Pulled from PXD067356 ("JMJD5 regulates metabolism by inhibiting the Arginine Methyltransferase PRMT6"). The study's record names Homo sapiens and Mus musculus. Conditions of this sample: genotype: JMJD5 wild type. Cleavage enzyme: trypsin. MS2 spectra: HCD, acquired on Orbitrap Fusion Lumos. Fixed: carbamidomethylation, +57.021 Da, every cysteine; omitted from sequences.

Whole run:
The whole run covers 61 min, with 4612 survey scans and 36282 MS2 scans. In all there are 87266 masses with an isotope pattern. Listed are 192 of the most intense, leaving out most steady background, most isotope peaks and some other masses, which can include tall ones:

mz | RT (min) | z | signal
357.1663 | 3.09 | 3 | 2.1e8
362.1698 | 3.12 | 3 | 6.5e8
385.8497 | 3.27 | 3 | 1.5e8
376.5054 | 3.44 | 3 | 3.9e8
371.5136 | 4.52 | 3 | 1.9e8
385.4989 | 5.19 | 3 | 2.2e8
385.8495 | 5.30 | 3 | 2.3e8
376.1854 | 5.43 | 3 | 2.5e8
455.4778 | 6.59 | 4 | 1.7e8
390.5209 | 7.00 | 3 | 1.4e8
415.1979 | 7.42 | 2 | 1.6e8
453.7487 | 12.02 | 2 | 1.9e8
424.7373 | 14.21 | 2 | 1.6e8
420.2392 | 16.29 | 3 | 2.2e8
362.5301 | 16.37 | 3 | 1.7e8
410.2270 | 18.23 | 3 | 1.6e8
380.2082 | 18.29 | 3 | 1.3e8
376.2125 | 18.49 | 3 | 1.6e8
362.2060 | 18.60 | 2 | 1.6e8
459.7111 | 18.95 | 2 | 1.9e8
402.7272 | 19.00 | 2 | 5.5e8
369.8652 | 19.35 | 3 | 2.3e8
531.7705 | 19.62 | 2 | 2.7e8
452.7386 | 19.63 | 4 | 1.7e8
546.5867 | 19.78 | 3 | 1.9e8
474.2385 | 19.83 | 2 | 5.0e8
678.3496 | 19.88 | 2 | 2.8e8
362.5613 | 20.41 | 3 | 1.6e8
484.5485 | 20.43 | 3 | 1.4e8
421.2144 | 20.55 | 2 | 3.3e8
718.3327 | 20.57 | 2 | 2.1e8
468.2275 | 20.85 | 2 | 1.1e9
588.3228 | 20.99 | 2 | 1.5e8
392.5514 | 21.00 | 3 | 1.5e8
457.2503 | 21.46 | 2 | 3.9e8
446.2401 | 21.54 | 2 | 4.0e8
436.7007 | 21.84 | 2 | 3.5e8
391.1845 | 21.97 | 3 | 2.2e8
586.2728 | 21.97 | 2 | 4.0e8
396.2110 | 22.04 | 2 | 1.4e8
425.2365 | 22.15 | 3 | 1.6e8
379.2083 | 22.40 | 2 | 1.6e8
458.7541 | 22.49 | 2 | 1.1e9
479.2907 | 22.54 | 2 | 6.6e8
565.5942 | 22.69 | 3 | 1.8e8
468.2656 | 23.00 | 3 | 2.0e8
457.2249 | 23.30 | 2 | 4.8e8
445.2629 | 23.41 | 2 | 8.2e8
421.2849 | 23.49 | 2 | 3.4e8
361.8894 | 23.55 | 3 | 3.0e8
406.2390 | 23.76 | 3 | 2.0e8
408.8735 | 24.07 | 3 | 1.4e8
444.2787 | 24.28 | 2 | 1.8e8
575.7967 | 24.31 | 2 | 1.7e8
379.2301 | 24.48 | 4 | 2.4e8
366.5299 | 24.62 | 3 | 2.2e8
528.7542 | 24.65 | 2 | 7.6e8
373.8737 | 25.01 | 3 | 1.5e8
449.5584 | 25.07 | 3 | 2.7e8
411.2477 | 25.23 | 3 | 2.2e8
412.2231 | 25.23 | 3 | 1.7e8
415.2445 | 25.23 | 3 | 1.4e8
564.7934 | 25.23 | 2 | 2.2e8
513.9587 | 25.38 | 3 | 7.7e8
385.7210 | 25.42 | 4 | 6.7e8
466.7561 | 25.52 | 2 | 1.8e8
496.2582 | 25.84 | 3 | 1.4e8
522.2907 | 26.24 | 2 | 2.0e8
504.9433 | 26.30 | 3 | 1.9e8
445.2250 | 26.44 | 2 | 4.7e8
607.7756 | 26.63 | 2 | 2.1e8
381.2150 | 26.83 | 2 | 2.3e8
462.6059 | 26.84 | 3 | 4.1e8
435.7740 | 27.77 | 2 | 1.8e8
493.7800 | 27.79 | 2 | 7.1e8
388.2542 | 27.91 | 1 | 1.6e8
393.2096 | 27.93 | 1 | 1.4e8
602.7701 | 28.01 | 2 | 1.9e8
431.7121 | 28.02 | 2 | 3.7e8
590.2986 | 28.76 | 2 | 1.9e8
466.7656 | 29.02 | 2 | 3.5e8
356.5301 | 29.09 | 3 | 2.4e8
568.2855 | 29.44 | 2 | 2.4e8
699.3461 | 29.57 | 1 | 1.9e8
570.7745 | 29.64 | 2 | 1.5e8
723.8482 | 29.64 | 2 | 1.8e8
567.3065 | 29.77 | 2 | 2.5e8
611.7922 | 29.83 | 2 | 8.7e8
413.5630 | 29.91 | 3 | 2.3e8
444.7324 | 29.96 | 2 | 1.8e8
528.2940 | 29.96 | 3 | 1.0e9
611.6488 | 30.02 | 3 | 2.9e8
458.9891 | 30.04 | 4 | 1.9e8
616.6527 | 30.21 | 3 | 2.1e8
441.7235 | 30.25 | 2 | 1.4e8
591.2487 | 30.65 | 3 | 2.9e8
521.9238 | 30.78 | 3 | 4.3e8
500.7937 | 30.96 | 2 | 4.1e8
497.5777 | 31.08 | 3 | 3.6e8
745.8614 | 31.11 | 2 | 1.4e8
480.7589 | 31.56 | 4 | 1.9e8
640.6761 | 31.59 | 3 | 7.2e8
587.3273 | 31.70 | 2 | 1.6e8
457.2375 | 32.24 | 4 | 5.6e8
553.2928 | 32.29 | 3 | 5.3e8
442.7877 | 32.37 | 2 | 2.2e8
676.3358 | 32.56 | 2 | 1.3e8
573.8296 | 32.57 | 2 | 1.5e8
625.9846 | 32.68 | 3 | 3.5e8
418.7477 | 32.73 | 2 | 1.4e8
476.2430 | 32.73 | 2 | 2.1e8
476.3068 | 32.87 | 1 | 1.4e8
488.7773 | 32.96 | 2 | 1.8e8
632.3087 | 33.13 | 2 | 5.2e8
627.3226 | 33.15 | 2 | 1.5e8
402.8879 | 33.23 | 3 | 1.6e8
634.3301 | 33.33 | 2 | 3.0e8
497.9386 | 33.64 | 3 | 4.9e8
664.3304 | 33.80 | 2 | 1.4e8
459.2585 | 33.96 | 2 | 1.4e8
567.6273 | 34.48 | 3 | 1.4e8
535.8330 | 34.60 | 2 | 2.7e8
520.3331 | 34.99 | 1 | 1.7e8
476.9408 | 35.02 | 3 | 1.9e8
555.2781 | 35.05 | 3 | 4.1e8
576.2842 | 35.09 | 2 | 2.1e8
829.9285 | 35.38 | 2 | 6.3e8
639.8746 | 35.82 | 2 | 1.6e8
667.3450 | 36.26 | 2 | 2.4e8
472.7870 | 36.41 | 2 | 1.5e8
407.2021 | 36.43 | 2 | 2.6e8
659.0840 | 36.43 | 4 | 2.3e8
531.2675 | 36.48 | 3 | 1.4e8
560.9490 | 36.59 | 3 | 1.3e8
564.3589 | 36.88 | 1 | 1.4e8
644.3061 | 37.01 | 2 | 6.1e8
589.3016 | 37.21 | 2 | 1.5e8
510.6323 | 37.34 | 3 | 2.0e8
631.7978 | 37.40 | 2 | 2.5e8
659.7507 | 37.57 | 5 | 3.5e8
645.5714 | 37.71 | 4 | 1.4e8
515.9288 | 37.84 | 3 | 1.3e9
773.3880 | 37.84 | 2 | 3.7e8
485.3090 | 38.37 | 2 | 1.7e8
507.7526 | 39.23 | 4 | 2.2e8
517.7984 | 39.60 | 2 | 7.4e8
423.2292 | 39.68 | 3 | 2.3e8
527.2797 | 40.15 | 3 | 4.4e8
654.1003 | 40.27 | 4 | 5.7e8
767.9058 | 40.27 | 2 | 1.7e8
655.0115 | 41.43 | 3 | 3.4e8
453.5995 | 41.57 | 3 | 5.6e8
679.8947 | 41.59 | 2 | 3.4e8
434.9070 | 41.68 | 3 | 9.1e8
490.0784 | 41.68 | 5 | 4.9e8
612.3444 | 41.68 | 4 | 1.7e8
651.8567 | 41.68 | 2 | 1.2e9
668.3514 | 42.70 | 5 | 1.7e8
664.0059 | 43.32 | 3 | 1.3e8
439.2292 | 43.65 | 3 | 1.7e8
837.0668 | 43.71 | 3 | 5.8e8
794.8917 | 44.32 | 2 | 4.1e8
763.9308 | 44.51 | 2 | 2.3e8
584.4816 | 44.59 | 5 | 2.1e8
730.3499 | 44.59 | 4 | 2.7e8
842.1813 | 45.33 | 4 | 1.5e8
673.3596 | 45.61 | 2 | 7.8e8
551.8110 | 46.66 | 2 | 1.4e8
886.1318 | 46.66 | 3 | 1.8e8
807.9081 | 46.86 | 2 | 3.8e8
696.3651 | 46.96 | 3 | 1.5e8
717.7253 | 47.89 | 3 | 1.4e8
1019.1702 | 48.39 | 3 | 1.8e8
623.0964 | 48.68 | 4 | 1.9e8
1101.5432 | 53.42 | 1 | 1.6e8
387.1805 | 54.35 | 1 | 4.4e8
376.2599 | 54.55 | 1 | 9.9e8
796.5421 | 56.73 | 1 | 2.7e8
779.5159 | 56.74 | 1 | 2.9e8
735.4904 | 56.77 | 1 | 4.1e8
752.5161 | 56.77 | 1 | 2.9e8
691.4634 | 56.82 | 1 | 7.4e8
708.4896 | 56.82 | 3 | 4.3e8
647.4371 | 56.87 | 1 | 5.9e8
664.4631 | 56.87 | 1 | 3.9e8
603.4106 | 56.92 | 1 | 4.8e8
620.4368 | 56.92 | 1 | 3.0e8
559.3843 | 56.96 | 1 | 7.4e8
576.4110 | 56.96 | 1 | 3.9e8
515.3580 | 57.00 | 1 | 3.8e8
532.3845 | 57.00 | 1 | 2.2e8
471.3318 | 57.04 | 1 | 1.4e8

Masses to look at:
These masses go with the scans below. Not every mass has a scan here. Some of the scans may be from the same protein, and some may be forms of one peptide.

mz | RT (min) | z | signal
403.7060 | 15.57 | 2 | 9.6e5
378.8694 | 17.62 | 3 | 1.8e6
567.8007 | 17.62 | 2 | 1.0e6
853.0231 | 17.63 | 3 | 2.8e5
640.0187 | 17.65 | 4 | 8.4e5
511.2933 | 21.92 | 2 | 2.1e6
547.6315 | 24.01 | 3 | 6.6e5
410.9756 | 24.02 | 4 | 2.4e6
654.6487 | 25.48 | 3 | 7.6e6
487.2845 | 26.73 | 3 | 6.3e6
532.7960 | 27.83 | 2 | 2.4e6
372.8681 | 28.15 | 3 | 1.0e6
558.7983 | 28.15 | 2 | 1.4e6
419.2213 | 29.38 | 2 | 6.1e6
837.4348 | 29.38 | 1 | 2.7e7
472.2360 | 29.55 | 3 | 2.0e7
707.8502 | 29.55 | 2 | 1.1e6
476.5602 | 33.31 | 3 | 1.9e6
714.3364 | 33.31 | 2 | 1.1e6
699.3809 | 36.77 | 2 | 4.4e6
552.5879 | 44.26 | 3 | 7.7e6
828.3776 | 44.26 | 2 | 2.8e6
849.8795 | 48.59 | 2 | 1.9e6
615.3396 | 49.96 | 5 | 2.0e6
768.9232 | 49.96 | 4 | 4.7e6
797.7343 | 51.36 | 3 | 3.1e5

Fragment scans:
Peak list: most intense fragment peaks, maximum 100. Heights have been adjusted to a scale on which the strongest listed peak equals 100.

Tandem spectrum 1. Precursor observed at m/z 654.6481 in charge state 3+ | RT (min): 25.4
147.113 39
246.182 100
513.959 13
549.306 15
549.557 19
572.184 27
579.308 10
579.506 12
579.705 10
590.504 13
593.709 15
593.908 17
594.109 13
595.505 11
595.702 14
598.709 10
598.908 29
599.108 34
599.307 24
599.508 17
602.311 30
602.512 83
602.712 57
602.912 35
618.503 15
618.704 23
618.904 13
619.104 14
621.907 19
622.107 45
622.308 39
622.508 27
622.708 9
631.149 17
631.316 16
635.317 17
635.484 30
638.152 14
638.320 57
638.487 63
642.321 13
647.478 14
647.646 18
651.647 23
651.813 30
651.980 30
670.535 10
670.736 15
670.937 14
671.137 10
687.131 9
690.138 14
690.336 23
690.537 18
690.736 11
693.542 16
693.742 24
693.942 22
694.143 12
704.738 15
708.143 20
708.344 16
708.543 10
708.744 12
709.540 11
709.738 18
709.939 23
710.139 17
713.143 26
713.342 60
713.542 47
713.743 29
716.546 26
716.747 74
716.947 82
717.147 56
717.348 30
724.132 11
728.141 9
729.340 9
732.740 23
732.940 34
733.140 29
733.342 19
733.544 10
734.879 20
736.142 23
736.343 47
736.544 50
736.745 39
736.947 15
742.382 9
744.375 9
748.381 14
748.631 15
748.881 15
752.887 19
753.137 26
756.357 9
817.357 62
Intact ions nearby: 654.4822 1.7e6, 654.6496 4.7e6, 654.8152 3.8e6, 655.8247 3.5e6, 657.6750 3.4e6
Ranked matches: no peptide assigned

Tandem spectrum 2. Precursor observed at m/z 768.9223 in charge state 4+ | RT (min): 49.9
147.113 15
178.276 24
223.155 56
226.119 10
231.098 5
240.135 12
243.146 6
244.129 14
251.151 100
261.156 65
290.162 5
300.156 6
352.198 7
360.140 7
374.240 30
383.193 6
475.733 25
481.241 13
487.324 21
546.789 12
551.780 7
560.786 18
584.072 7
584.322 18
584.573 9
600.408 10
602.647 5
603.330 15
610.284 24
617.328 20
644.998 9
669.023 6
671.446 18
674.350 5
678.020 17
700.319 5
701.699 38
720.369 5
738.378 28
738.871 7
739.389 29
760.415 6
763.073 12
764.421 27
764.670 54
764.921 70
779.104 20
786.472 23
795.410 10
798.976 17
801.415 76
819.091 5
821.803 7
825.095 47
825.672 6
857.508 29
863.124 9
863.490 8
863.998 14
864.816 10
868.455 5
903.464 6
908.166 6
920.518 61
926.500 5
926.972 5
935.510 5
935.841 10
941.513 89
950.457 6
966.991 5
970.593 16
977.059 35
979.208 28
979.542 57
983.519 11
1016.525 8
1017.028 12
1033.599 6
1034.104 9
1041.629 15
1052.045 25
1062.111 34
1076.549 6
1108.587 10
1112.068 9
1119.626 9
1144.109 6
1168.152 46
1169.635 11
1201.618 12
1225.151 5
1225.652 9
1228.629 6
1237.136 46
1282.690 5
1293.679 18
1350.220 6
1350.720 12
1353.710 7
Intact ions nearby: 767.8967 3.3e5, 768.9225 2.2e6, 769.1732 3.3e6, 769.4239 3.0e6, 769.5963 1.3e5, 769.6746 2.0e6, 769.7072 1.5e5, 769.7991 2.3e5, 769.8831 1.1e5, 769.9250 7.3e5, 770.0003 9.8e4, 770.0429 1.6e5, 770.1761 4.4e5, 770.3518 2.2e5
Ranked matches: {"HLTEEKPDGLINEATRQVALADAILINK": "near certain, 99%"}
Fragment annotation: y1 147.113, y2 261.156, y3 374.240, y4 487.324, y5 600.408, y6 671.446, y7 786.472, y8 857.508, y9 970.593, y10 1041.629, y15 2+ 798.976, y16 2+ 863.490, y17 2+ 920.518, y18 2+ 977.059, y19 2+ 1033.599, y20 2+ 1062.111, y21 2+ 1119.626, y22 2+ 1168.152, y22 3+ 779.104, y23 3+ 821.803, y24 3+ 864.816, y26 3+ 941.513, y27 3+ 979.208, b2 251.151, b3 352.198, b4 481.241, b5 610.284, b6 738.378, b8 950.457, b8 2+ 475.733, b10 2+ 560.786, b11 2+ 617.328, b12 2+ 674.350, b13 2+ 738.871, b17 2+ 966.991, b17 3+ 644.998, b18 2+ 1016.525, b18 3+ 678.020, b19 2+ 1052.045, b19 3+ 701.699, b20 2+ 1108.587, b20 3+ 739.389, b21 2+ 1144.109, b21 3+ 763.073, b22 2+ 1201.618, b22 3+ 801.415, b23 2+ 1237.136, b23 3+ 825.095, b24 2+ 1293.679, b25 2+ 1350.220, y2-H2O 243.146, y2-NH3 244.129, b6-H2O 720.369, b10-H2O 2+ 551.780, b23-NH3 2+ 1228.629, a2 223.155, parent-H2O 4+ 764.421, parent-NH3 4+ 764.670, int. TE 231.098, int. LAD 300.156, int. TEE 360.140, int. PDGL 383.193, parent-NH3 4+ isotope 764.921, y16 2+ isotope 863.998, y27 3+ isotope 979.542, b18 2+ isotope 1017.028, y19 2+ isotope 1034.104, b25 2+ isotope 1350.720

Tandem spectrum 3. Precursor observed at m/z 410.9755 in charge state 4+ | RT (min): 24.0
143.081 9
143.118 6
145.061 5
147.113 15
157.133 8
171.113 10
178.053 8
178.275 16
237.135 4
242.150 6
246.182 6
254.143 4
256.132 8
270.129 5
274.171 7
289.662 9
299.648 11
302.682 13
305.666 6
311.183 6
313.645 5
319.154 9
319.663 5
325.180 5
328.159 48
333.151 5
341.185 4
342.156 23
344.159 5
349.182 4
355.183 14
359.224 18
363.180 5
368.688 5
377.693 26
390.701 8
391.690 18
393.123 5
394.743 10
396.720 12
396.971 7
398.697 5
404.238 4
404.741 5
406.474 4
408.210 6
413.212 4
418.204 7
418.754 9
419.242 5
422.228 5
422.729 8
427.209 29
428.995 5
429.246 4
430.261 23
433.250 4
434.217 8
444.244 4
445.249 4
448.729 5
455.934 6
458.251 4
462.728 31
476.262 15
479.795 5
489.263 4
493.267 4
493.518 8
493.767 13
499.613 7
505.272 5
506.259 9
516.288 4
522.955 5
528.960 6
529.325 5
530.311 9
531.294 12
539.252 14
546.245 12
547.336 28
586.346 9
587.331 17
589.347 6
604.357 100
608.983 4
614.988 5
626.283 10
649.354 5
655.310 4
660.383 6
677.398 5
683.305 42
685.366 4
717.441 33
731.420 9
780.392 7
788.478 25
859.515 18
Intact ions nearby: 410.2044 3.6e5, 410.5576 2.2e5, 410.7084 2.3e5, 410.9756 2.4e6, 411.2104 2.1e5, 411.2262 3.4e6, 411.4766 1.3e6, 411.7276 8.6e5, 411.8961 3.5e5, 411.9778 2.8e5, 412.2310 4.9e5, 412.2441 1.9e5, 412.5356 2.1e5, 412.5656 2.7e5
Ranked matches: {"GSMNRHVAAIGPRFK": "near certain, 99%"}
Fragment annotation: y1 147.113, y4 547.336, y4 2+ 274.171, y5 604.357, y5 2+ 302.682, y6 717.441, y6 2+ 359.224, y7 788.478, y7 2+ 394.743, y8 859.515, y8 2+ 430.261, y9 2+ 479.795, y12 3+ 455.934, y13 3+ 499.613, y14 4+ 396.720, b2 145.061, b5 546.245, b6 683.305, b6 2+ 342.156, b7 2+ 391.690, b8 2+ 427.209, b9 2+ 462.728, y4-H2O 529.325, y4-NH3 530.311, y5-NH3 587.331, b6-H2O 2+ 333.151, b8-H2O 2+ 418.204, a6 655.310, parent-H2O 4+ 406.474, int. AA 143.081, int. VA-CO 143.118, int. VA 171.113, int. HV 237.135, int. VAA 242.150, int. GPR 311.183, int. NRH 408.210, int. GPRF 458.251, int. MNRH 539.252, y14 4+ isotope 396.971

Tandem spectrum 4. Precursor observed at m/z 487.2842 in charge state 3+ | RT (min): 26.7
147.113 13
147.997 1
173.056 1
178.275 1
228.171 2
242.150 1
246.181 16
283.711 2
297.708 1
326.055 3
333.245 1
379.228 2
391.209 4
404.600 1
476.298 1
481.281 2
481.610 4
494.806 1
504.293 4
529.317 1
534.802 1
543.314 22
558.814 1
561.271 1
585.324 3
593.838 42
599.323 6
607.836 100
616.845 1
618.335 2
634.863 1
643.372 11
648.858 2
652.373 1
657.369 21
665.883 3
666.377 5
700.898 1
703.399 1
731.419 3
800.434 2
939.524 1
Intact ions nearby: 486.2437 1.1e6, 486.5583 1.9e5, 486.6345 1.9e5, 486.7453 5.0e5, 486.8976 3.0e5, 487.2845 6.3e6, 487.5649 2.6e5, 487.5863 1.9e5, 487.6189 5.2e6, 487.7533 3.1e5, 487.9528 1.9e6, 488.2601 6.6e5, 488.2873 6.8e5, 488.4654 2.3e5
Ranked matches: {"RAYIPRTLNEVK": "near certain, 99%"}
Fragment annotation: y1 147.113, y2 246.181, y6 703.399, y11 2+ 652.373, b3 391.209, b4 504.293, b6 2+ 379.228, b9 2+ 543.314, b10 2+ 607.836, b11 2+ 657.369, y2-H2O 228.171, y5-NH3 585.324, y8-NH3 939.524, y11-H2O 2+ 643.372, b9-NH3 2+ 534.802, b10-NH3 2+ 599.323, b11-NH3 2+ 648.858, a4 476.298, parent-H2O 3+ 481.281, parent-NH3 3+ 481.610

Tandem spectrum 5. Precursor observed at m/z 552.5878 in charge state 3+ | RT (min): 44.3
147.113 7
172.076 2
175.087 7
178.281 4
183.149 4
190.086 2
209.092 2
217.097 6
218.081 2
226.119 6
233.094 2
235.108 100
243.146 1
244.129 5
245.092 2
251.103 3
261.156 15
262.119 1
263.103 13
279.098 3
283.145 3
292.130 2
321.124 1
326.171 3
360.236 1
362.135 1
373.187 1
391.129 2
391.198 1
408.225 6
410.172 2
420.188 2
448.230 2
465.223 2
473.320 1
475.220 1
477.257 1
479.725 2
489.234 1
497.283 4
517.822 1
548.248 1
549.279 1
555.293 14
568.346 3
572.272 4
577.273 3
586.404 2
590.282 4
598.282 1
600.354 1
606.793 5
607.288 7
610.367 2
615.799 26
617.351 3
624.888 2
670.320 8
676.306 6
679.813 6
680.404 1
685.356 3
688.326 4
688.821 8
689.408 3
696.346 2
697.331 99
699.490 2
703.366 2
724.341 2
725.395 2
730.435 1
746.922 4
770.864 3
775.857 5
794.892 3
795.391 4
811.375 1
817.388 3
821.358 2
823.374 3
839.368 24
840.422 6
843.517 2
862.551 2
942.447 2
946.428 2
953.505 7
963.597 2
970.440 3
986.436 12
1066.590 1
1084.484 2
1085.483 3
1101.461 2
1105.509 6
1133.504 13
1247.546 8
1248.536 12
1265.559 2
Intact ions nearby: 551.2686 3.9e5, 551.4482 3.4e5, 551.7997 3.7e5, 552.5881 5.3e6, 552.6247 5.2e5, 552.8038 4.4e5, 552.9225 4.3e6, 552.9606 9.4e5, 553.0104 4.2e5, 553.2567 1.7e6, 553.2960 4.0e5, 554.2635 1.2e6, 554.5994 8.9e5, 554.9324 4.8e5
Ranked matches: {"DFYQREFDFFNK": "near certain, 99%"}
Fragment annotation: y1 147.113, y2 261.156, y3 408.225, y4 555.293, y5 670.320, y6 817.388, y7 946.428, y9 2+ 615.799, y10 2+ 697.331, y10 3+ 465.223, y11 2+ 770.864, b2 263.103, b6 839.368, b6 2+ 420.188, b7 986.436, b8 1101.461, b9 1248.536, y2-H2O 243.146, y2-NH3 244.129, y3-NH3 391.198, y9-H2O 2+ 606.793, y9-NH3 2+ 607.288, y10-H2O 2+ 688.326, y10-NH3 2+ 688.821, b2-H2O 245.092, b6-H2O 821.358, a2 235.108, a6 811.375, int. FN 262.119, int. YQ 292.130, int. FDF 410.172, int. YQR 448.230, int. REFD 548.248, int. YQRE 577.273

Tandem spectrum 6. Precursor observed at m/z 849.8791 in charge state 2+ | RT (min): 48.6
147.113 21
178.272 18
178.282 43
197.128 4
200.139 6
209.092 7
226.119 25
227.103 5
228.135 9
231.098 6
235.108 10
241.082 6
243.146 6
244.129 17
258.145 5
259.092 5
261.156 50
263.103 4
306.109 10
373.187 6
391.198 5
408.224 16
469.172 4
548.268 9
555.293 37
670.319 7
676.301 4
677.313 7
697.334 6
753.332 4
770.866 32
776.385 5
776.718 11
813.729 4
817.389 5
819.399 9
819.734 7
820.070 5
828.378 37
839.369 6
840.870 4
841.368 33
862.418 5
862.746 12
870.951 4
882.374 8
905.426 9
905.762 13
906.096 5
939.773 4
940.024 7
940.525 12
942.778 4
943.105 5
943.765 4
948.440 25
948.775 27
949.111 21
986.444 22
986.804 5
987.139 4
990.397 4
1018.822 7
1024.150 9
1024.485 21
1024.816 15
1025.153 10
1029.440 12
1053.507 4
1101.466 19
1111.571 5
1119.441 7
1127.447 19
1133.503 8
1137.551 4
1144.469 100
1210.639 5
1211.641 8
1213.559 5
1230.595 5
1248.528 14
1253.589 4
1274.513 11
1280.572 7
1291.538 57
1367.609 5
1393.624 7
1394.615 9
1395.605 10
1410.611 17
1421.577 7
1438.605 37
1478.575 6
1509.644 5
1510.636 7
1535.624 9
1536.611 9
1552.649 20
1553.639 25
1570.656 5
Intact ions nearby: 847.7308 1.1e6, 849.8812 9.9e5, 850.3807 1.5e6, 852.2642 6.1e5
Relative to scan 5, the neutral mass is about 43.00 Da heavier. Recurring here: scan 5's y1, y2, y3, y4, y5, y6, y10 2+ and y11 2+. Moved by the same mass: that scan's b2 to 306.109, b6 to 882.374, b7 to 1029.440, b8 to 1144.469, b9 to 1291.538.
Ranked matches: {"(+43.01)-DFYQREFDFFNK": "very likely, 85%"}
Fragment annotation: y1 147.113, y2 261.156, y3 408.224, y4 555.293, y5 670.319, y6 817.389, y9 1230.595, y10 2+ 697.334, y11 2+ 770.866, b2 306.109, b3 469.172, b5 753.332, b6 882.374, b7 1029.440, b8 1144.469, b9 1291.538, b10 1438.605, b11 1552.649, y2-H2O 243.146, y2-NH3 244.129, y3-NH3 391.198, y9-NH3 1213.559, b8-NH3 1127.447, b9-NH3 1274.513, b10-NH3 1421.577, b11-NH3 1535.624, a10 1410.611, parent-H2O 2+ 840.870, parent-NH3 2+ 841.368, int. FD-CO 235.108, int. FD 263.103, b11 isotope 1553.639

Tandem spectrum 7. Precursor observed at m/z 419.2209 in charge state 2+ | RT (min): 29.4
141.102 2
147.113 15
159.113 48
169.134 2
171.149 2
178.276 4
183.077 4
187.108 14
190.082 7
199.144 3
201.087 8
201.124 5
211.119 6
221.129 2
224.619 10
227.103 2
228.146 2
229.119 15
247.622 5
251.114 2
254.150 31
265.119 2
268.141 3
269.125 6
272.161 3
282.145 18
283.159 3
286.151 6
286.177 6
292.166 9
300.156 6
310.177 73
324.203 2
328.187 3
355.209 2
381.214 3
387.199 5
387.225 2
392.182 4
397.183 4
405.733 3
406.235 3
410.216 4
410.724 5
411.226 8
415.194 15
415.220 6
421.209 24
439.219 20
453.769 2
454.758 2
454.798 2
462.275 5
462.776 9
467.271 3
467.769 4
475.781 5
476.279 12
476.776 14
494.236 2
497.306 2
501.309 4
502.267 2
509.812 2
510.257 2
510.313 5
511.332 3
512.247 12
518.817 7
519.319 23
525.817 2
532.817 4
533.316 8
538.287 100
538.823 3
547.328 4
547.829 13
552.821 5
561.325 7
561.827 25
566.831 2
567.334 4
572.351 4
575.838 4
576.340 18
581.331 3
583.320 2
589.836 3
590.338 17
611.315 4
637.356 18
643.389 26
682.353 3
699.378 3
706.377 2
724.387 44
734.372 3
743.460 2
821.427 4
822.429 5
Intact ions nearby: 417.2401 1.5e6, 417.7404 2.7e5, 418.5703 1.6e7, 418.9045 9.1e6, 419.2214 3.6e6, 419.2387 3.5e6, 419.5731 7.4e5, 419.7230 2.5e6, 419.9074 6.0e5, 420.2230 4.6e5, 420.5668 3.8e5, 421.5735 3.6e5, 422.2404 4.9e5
Ranked matches: {"(+42.01)-ASVVEYK": "near certain, 99%"}
Fragment annotation: y1 147.113, y2 310.177, y3 439.219, y4 538.287, y5 637.356, y6 724.387, b2 201.087, b3 300.156, y2-H2O 292.166, y3-H2O 421.209, y6-H2O 706.377, b2-H2O 183.077, b3-H2O 282.145, b4-H2O 381.214, b5-H2O 510.257, a3 272.161, parent-H2O 2+ 410.216, int. SVV 286.177, int. VVE 328.187, int. VEY 392.182, int. SVVE 415.220

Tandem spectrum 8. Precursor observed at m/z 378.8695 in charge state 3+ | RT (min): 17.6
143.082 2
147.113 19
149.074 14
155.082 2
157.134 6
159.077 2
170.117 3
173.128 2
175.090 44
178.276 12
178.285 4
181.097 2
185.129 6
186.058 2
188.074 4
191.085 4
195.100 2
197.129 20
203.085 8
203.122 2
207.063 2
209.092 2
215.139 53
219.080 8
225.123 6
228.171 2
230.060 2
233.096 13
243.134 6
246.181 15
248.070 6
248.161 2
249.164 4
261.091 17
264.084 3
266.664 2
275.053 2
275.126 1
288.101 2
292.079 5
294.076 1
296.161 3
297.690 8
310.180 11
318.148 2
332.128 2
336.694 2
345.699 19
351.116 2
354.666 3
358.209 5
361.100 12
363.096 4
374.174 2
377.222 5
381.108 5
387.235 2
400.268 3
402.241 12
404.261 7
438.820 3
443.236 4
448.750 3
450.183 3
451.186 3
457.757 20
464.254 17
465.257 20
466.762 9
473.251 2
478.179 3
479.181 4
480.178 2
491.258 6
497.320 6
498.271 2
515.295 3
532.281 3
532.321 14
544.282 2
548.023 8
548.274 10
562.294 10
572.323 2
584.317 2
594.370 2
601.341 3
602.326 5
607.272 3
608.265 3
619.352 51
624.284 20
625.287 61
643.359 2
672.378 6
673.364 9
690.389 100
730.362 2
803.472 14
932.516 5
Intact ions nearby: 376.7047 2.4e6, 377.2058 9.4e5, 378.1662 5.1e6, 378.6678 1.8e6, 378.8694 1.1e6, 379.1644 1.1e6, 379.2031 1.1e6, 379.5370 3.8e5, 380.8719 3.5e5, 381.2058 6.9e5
Ranked matches: {"AMEIASQRTK": "near certain, 99%"}
Fragment annotation: y1 147.113, y2 248.161, y3 404.261, y4 532.321, y4 2+ 266.664, y5 619.352, y5 2+ 310.180, y6 690.389, y6 2+ 345.699, y7 803.472, y7 2+ 402.241, y8 932.516, y8 2+ 466.762, y9 2+ 532.281, b2 203.085, b3 332.128, y3-NH3 387.235, y4-NH3 515.295, y5-H2O 601.341, y5-NH3 602.326, y6-H2O 672.378, y6-NH3 673.364, y6-H2O 2+ 336.694, y8-H2O 2+ 457.757, a2 175.090, int. IA-CO 157.134, int. AS 159.077, int. IA 185.129, int. EI-CO 215.139, int. EI-H2O 225.123, int. ME-CO 233.096, int. EI 243.134, int. ME 261.091, int. MEI 374.174, int. ASQR 443.236

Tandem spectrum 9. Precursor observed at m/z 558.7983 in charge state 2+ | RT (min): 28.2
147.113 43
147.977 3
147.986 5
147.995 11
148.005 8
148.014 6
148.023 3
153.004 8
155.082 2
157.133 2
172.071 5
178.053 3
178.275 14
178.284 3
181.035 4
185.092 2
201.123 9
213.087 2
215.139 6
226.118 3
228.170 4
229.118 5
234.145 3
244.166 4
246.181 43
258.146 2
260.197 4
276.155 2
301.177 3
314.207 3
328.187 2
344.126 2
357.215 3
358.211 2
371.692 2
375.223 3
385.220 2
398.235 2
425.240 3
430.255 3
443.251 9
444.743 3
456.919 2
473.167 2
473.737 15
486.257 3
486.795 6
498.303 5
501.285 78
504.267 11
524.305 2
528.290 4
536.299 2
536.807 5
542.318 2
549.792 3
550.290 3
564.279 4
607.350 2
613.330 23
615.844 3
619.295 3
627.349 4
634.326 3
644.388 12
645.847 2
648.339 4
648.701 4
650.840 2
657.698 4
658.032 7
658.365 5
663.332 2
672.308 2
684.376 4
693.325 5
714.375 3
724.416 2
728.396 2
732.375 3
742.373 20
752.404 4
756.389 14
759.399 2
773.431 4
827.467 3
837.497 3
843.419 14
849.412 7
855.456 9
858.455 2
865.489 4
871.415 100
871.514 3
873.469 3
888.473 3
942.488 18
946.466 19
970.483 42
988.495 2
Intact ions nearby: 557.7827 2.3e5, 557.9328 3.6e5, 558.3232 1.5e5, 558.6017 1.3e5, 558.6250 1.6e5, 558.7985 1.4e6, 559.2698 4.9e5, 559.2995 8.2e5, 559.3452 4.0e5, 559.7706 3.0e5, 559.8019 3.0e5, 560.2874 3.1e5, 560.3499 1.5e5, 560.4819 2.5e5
Ranked matches: {"DIRIDEEVK": "near certain, 99%"}
Fragment annotation: y1 147.113, y2 246.181, y3 375.223, y4 504.267, y5 619.295, y6 732.375, y7 888.473, y7 2+ 444.743, y8 2+ 501.285, b2 229.118, b3 385.220, b4 498.303, b5 613.330, b6 742.373, b6 2+ 371.692, b7 871.415, b8 970.483, y2-H2O 228.170, y3-H2O 357.215, y4-H2O 486.257, a2 201.123, a6 714.375, a7 843.419, a8 942.488, parent-H2O 2+ 549.792, parent-NH3 2+ 550.290

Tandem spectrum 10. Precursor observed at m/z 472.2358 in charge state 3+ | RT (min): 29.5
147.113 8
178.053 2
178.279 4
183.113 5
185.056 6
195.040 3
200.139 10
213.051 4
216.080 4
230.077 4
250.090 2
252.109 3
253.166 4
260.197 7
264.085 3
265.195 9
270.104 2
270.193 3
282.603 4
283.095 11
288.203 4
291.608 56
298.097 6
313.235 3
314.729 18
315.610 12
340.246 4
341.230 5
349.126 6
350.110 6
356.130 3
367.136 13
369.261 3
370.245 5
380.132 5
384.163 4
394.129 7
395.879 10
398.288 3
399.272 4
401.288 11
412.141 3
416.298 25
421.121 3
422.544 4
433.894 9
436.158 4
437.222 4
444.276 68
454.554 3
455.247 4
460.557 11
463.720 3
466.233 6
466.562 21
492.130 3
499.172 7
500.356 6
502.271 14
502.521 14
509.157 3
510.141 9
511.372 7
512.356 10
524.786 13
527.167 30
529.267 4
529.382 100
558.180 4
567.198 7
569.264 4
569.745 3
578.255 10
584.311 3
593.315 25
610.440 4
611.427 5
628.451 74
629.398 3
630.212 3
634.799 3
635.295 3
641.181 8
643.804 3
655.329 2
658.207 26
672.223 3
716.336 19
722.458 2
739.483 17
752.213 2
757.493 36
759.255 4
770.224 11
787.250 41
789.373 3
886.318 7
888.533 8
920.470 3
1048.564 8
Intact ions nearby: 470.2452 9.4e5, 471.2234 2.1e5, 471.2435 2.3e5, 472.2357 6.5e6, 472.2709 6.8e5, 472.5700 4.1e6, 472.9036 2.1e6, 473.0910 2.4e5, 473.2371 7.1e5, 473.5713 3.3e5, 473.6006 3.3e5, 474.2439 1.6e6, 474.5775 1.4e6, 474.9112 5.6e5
Ranked matches: {"DNHCMEVIRLK": "near certain, 99%"}
Fragment annotation: y1 147.113, y2 260.197, y3 416.298, y4 529.382, y4 2+ 265.195, y5 628.451, y5 2+ 314.729, y6 757.493, y7 888.533, y8 1048.564, y8 2+ 524.786, y9 2+ 593.315, y9 3+ 395.879, y10 3+ 433.894, b2 230.077, b3 367.136, b4 527.167, b4 2+ 264.085, b5 658.207, b6 787.250, b6 2+ 394.129, b7 886.318, b9 2+ 578.255, b10 2+ 634.799, y3-H2O 398.288, y3-NH3 399.272, y3-NH3 2+ 200.139, y4-H2O 511.372, y4-NH3 512.356, y5-NH3 611.427, y6-H2O 739.483, y6-H2O 2+ 370.245, y9-H2O 2+ 584.311, b2-NH3 213.051, b3-H2O 349.126, b3-NH3 350.110, b4-H2O 509.157, b4-NH3 510.141, b5-NH3 641.181, b6-NH3 770.224, b9-NH3 2+ 569.745, a4 499.172, a5 630.212, a6 759.255, parent-H2O 3+ 466.233, parent-NH3 3+ 466.562, int. NH 252.109, int. HC-CO 270.104, int. IR 270.193, int. HC 298.097, int. VIR 369.261, int. NHC 412.141, int. CME 421.121, int. HCME 558.180, b10 2+ isotope 635.295

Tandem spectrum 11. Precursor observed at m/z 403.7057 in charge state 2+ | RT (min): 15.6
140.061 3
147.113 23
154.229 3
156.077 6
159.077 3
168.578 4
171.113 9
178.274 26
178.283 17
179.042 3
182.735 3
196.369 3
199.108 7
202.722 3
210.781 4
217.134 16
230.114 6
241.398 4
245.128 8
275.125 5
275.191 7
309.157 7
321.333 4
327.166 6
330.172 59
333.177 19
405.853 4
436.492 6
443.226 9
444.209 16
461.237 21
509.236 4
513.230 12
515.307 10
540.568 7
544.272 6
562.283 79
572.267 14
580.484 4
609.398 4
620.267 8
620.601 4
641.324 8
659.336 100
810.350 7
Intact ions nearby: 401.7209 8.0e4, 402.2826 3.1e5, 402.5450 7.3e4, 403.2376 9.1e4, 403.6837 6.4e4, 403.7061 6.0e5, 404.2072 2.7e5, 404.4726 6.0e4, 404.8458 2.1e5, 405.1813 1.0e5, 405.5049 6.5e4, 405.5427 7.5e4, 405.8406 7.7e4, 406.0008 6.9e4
Ranked matches: {"FPTQGEK": "near certain, 99%"}
Fragment annotation: y1 147.113, y3 333.177, y4 461.237, y5 562.283, y6 659.336, y6 2+ 330.172, b2 245.128, y4-H2O 443.226, y4-NH3 444.209, y5-H2O 544.272, y6-H2O 641.324, a2 217.134, int. PT-CO 171.113, int. PT 199.108, int. TQ 230.114, int. PTQ-H2O 309.157, int. PTQ 327.166, int. PTQGE 513.230

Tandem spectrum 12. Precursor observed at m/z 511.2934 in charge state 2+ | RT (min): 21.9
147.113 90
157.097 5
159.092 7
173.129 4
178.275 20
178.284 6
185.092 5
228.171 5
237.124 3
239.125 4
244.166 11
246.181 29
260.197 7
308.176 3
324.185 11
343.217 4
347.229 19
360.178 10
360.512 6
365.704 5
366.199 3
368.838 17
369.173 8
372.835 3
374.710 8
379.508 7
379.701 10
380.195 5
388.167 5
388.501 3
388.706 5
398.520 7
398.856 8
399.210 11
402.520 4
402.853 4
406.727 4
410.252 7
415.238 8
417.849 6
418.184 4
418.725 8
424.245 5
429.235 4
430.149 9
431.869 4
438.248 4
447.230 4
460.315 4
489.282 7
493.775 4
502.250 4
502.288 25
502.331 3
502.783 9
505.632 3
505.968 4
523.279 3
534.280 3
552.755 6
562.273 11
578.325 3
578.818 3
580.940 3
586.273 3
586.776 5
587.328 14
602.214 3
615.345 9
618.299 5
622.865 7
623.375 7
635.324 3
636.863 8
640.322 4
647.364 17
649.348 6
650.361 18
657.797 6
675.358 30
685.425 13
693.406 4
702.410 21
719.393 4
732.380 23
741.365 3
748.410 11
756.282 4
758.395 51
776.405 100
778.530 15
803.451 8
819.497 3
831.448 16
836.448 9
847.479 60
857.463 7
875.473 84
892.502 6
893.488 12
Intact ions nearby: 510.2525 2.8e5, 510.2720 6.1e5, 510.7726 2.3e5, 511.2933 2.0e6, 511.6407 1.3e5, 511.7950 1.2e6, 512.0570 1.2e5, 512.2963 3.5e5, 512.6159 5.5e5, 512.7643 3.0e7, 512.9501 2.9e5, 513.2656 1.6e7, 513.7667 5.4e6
Ranked matches: {"GANRYLTVK": "near certain, 99%"}
Fragment annotation: y1 147.113, y2 246.181, y3 347.229, y4 460.315, y5 623.375, b4 399.210, b5 562.273, b6 675.358, b7 776.405, b7 2+ 388.706, b8 875.473, y2-H2O 228.171, b7-H2O 758.395, b7-H2O 2+ 379.701, b7-NH3 2+ 380.195, b8-H2O 857.463, b8-H2O 2+ 429.235, a5 534.280, a6 647.364, a7 748.410, a8 847.479, parent-H2O 2+ 502.288, parent-NH3 2+ 502.783

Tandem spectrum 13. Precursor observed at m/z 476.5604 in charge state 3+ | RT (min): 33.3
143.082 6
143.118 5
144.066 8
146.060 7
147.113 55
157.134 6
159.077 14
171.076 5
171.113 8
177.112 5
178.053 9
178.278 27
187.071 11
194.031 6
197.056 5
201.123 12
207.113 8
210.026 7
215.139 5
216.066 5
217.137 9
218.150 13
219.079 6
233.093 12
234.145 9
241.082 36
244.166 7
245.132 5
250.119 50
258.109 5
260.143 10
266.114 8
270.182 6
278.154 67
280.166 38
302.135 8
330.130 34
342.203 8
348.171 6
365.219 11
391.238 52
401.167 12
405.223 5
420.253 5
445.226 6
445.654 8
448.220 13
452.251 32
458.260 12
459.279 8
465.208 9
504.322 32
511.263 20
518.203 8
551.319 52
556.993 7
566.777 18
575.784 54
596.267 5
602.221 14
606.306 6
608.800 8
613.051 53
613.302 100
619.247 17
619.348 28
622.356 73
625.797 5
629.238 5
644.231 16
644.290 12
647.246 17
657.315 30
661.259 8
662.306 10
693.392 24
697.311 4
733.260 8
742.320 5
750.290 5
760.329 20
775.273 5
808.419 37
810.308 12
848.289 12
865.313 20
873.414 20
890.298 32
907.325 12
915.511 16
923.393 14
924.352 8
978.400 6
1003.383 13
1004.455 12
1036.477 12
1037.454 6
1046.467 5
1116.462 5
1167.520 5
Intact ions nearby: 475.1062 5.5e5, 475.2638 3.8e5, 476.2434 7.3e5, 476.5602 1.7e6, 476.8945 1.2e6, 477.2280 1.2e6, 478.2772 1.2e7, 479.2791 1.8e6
Ranked matches: {"NYERDMDIIMK": "near certain, 99%"}
Fragment annotation: y1 147.113, y2 278.154, y3 391.238, y4 504.322, y5 619.348, y8 2+ 511.263, y9 2+ 575.784, y10 2+ 657.315, b7 924.352, y2-H2O 260.143, y9-H2O 2+ 566.777, b5-NH3 661.259, b7-NH3 907.325, a2 250.119, int. DII 342.203, int. RDMD 518.203

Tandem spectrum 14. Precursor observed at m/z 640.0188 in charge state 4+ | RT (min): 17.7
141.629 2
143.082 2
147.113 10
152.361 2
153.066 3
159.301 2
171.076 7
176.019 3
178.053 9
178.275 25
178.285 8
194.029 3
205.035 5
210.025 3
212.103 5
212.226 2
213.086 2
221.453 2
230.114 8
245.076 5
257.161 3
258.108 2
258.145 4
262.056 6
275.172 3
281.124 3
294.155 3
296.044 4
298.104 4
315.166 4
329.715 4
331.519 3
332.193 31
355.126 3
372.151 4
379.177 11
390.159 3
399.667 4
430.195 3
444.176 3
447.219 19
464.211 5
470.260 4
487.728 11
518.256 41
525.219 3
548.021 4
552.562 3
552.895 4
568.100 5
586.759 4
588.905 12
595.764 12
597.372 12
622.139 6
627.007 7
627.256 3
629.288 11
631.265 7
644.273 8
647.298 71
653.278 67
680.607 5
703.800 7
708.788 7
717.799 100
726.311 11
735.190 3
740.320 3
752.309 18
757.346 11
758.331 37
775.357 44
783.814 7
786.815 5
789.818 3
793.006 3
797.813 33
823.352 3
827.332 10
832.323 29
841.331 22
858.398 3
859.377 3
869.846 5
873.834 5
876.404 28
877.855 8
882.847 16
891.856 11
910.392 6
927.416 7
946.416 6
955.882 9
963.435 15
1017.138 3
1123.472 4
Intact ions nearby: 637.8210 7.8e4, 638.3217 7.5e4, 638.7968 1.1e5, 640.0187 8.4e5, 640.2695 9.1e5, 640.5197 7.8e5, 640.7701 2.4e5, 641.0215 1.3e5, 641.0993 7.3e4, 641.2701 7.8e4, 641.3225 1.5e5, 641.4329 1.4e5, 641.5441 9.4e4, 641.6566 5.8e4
Ranked matches: {"EGLRCRSDSEDECSTQEADGQK": "near certain, 99%"}
Fragment annotation: y1 147.113, y2 275.172, y3 332.193, y4 447.219, y5 518.256, y6 647.298, y7 775.357, y8 876.404, y9 963.435, y10 1123.472, b8 2+ 487.728, b10 2+ 595.764, b11 2+ 653.278, b12 2+ 717.799, b13 2+ 797.813, b14 2+ 841.331, b15 2+ 891.856, b16 2+ 955.882, b17 3+ 680.607, y2-H2O 257.161, y2-NH3 258.145, y3-NH3 315.166, y4-NH3 430.195, y6-H2O 629.288, y7-H2O 757.346, y7-NH3 758.331, y7-H2O 2+ 379.177, y8-H2O 858.398, y8-NH3 859.377, y9-NH3 946.416, b10-H2O 2+ 586.759, b11-H2O 2+ 644.273, b12-H2O 2+ 708.788, b14-H2O 2+ 832.323, b15-H2O 2+ 882.847, int. TQ-H2O 212.103, int. TQ 230.114, int. ED 245.076, int. QE 258.108, int. ADGQ 372.151

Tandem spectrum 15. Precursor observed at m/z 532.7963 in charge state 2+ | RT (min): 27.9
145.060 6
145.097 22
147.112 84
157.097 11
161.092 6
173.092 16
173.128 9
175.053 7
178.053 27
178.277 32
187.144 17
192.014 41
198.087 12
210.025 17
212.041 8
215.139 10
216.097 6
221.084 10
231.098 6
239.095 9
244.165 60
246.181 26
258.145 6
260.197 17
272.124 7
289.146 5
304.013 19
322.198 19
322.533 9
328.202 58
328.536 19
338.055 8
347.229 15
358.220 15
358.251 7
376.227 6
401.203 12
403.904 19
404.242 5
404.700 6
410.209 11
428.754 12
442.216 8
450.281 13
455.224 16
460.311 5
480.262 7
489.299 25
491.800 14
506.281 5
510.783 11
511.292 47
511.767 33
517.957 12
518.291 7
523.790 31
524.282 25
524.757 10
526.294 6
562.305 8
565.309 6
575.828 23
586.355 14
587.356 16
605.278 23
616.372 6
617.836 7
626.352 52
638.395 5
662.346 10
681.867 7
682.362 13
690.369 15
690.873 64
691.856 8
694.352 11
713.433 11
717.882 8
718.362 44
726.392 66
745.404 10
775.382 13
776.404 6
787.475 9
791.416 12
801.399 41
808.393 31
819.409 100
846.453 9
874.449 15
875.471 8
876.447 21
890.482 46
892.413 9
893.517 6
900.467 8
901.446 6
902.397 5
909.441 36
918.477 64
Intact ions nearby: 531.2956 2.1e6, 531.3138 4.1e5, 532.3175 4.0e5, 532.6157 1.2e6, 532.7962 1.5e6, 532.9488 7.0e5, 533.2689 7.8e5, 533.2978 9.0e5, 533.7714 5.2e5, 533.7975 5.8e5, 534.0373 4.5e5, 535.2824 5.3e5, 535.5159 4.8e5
Relative to scan 12, the neutral mass is about 43.01 Da heavier. Shared peaks include scan 12's y1, y2, y3 and y4. Shifted by that mass, divided by the ion's charge: scan 12's b4 to 442.216, b5 to 605.278, b6 to 718.362, b7 to 819.409, b7 2+ to 410.209.
Ranked matches: {"(+43.01)-GANRYLTVK": "likely, 80%"}
Fragment annotation: y1 147.112, y2 246.181, y3 347.229, y4 460.311, y7 893.517, b4 442.216, b5 605.278, b6 718.362, b7 819.409, b7 2+ 410.209, b8 918.477, b7-H2O 801.399, b7-H2O 2+ 401.203, b8-H2O 900.467, b8-NH3 901.446, a6 690.369, a7 791.416, a8 890.482, parent-H2O 2+ 523.790, parent-NH3 2+ 524.282

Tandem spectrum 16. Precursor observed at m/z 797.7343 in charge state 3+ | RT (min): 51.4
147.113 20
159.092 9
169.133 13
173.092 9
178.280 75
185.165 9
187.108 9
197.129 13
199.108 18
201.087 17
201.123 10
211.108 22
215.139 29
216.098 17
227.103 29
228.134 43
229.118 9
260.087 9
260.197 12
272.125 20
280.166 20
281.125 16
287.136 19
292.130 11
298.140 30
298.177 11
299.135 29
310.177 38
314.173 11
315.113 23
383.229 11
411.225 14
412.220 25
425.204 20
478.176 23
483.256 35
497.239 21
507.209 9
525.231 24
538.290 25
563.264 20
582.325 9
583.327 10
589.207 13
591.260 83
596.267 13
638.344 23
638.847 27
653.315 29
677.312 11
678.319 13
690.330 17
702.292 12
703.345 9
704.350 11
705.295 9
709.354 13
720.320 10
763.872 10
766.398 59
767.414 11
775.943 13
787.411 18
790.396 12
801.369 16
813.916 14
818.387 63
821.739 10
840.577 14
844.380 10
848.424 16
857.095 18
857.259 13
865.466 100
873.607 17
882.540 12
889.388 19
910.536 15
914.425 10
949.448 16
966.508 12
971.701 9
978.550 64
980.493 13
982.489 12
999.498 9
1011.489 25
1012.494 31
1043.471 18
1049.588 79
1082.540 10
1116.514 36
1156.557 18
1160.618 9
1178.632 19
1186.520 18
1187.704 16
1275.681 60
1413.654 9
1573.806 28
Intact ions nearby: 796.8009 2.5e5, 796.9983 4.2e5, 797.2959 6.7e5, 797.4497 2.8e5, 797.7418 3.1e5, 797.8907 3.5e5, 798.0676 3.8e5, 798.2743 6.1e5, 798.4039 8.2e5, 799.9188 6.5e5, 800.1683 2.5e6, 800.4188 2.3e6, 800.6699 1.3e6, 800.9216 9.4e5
Ranked matches: {"VQPGCYLPSNPEAIVLDIDYK": "near certain, 99%"}
Fragment annotation: y1 147.113, y2 310.177, y3 425.204, y4 538.290, y5 653.315, y6 766.398, y7 865.466, y8 978.550, y9 1049.588, y10 1178.632, y11 1275.681, y11 2+ 638.344, y14 1573.806, y14 2+ 787.411, y19 2+ 1082.540, b2 228.134, b7 818.387, b10 1116.514, b13 1413.654, y10-H2O 1160.618, b2-NH3 211.108, a7 790.396, int. LPS-H2O 280.166, int. PSN-H2O 281.125, int. PEA 298.140, int. LPS 298.177, int. PSN 299.135, int. EAI 314.173, int. PGC 315.113, int. PEAI 411.225, int. LPSN 412.220, int. PGCY 478.176, int. DIDY 507.209, int. PSNPE 525.231, int. PGCYL 591.260, int. PSNPEA 596.267, y11 2+ isotope 638.847

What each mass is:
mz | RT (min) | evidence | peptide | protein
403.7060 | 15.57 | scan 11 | FPTQGEK | PI4KA (or a close relative)
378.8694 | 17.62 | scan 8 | AMEIASQRTK | RIOK1
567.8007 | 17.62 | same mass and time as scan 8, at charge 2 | AMEIASQRTK | RIOK1
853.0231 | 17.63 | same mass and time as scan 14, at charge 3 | EGLRCRSDSEDECSTQEADGQK | PI4KA (or a close relative)
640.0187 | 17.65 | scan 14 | EGLRCRSDSEDECSTQEADGQK | PI4KA (or a close relative)
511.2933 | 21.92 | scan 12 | GANRYLTVK | YTHDC2
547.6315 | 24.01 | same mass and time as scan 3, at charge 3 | GSMNRHVAAIGPRFK | PI4KA (or a close relative)
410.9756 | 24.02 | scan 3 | GSMNRHVAAIGPRFK | PI4KA (or a close relative)
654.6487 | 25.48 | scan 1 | unknown | -
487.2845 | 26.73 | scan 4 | RAYIPRTLNEVK | RIOK1
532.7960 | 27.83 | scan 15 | (+43.01)-GANRYLTVK (uncertain) | YTHDC2, if the peptide is right
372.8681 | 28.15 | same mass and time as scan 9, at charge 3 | DIRIDEEVK | YTHDC2
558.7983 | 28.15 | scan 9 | DIRIDEEVK | YTHDC2
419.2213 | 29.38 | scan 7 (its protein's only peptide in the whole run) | (+42.01)-ASVVEYK | Ate1 (rests on one peptide)
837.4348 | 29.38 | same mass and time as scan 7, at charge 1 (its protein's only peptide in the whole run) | (+42.01)-ASVVEYK | Ate1 (rests on one peptide)
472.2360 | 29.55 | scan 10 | DNHCMEVIRLK | ZNG1A (or a close relative)
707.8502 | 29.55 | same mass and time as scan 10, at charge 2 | DNHCMEVIRLK | ZNG1A (or a close relative)
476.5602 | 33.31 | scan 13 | NYERDMDIIMK | RIOK1
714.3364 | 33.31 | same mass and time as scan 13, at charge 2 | NYERDMDIIMK | RIOK1
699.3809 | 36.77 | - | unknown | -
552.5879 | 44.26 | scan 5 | DFYQREFDFFNK | PI4KA (or a close relative)
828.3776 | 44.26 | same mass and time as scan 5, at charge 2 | DFYQREFDFFNK | PI4KA (or a close relative)
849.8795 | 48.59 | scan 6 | (+43.01)-DFYQREFDFFNK | PI4KA (or a close relative)
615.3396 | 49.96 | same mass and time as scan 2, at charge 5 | HLTEEKPDGLINEATRQVALADAILINK | ZNG1A
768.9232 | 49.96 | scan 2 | HLTEEKPDGLINEATRQVALADAILINK | ZNG1A
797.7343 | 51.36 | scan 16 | VQPGCYLPSNPEAIVLDIDYK | PI4KA

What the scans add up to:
- Scans 2 and 10: 2 peptides of Zinc-regulated GTPase metalloprotein activator 1A (ZNG1A, Q9BRT8). These scans cover residues 177-204 and 307-317 of its 395 residues. 1 of the peptides could also come from a close relative.
- Scans 3, 5, 6, 11, 14 and 16: 5 peptides of Phosphatidylinositol 4-kinase alpha (PI4KA, P42356). These scans cover residues 1337-1351, 1392-1398, 1729-1740, 1770-1790 and 1820-1841 of its 2102 residues. 4 of the peptides could also come from a close relative.
- Scans 4, 8 and 13: 3 peptides of Serine/threonine-protein kinase RIO1 (RIOK1, Q9BRS2). These scans cover residues 402-411 and 427-449 of its 568 residues.
- Scans 9 and 12: 2 peptides of 3'-5' RNA helicase YTHDC2 (YTHDC2, Q9H6S0). These scans cover residues 38-46 and 95-103 of its 1430 residues. Scan 15 may belong here too.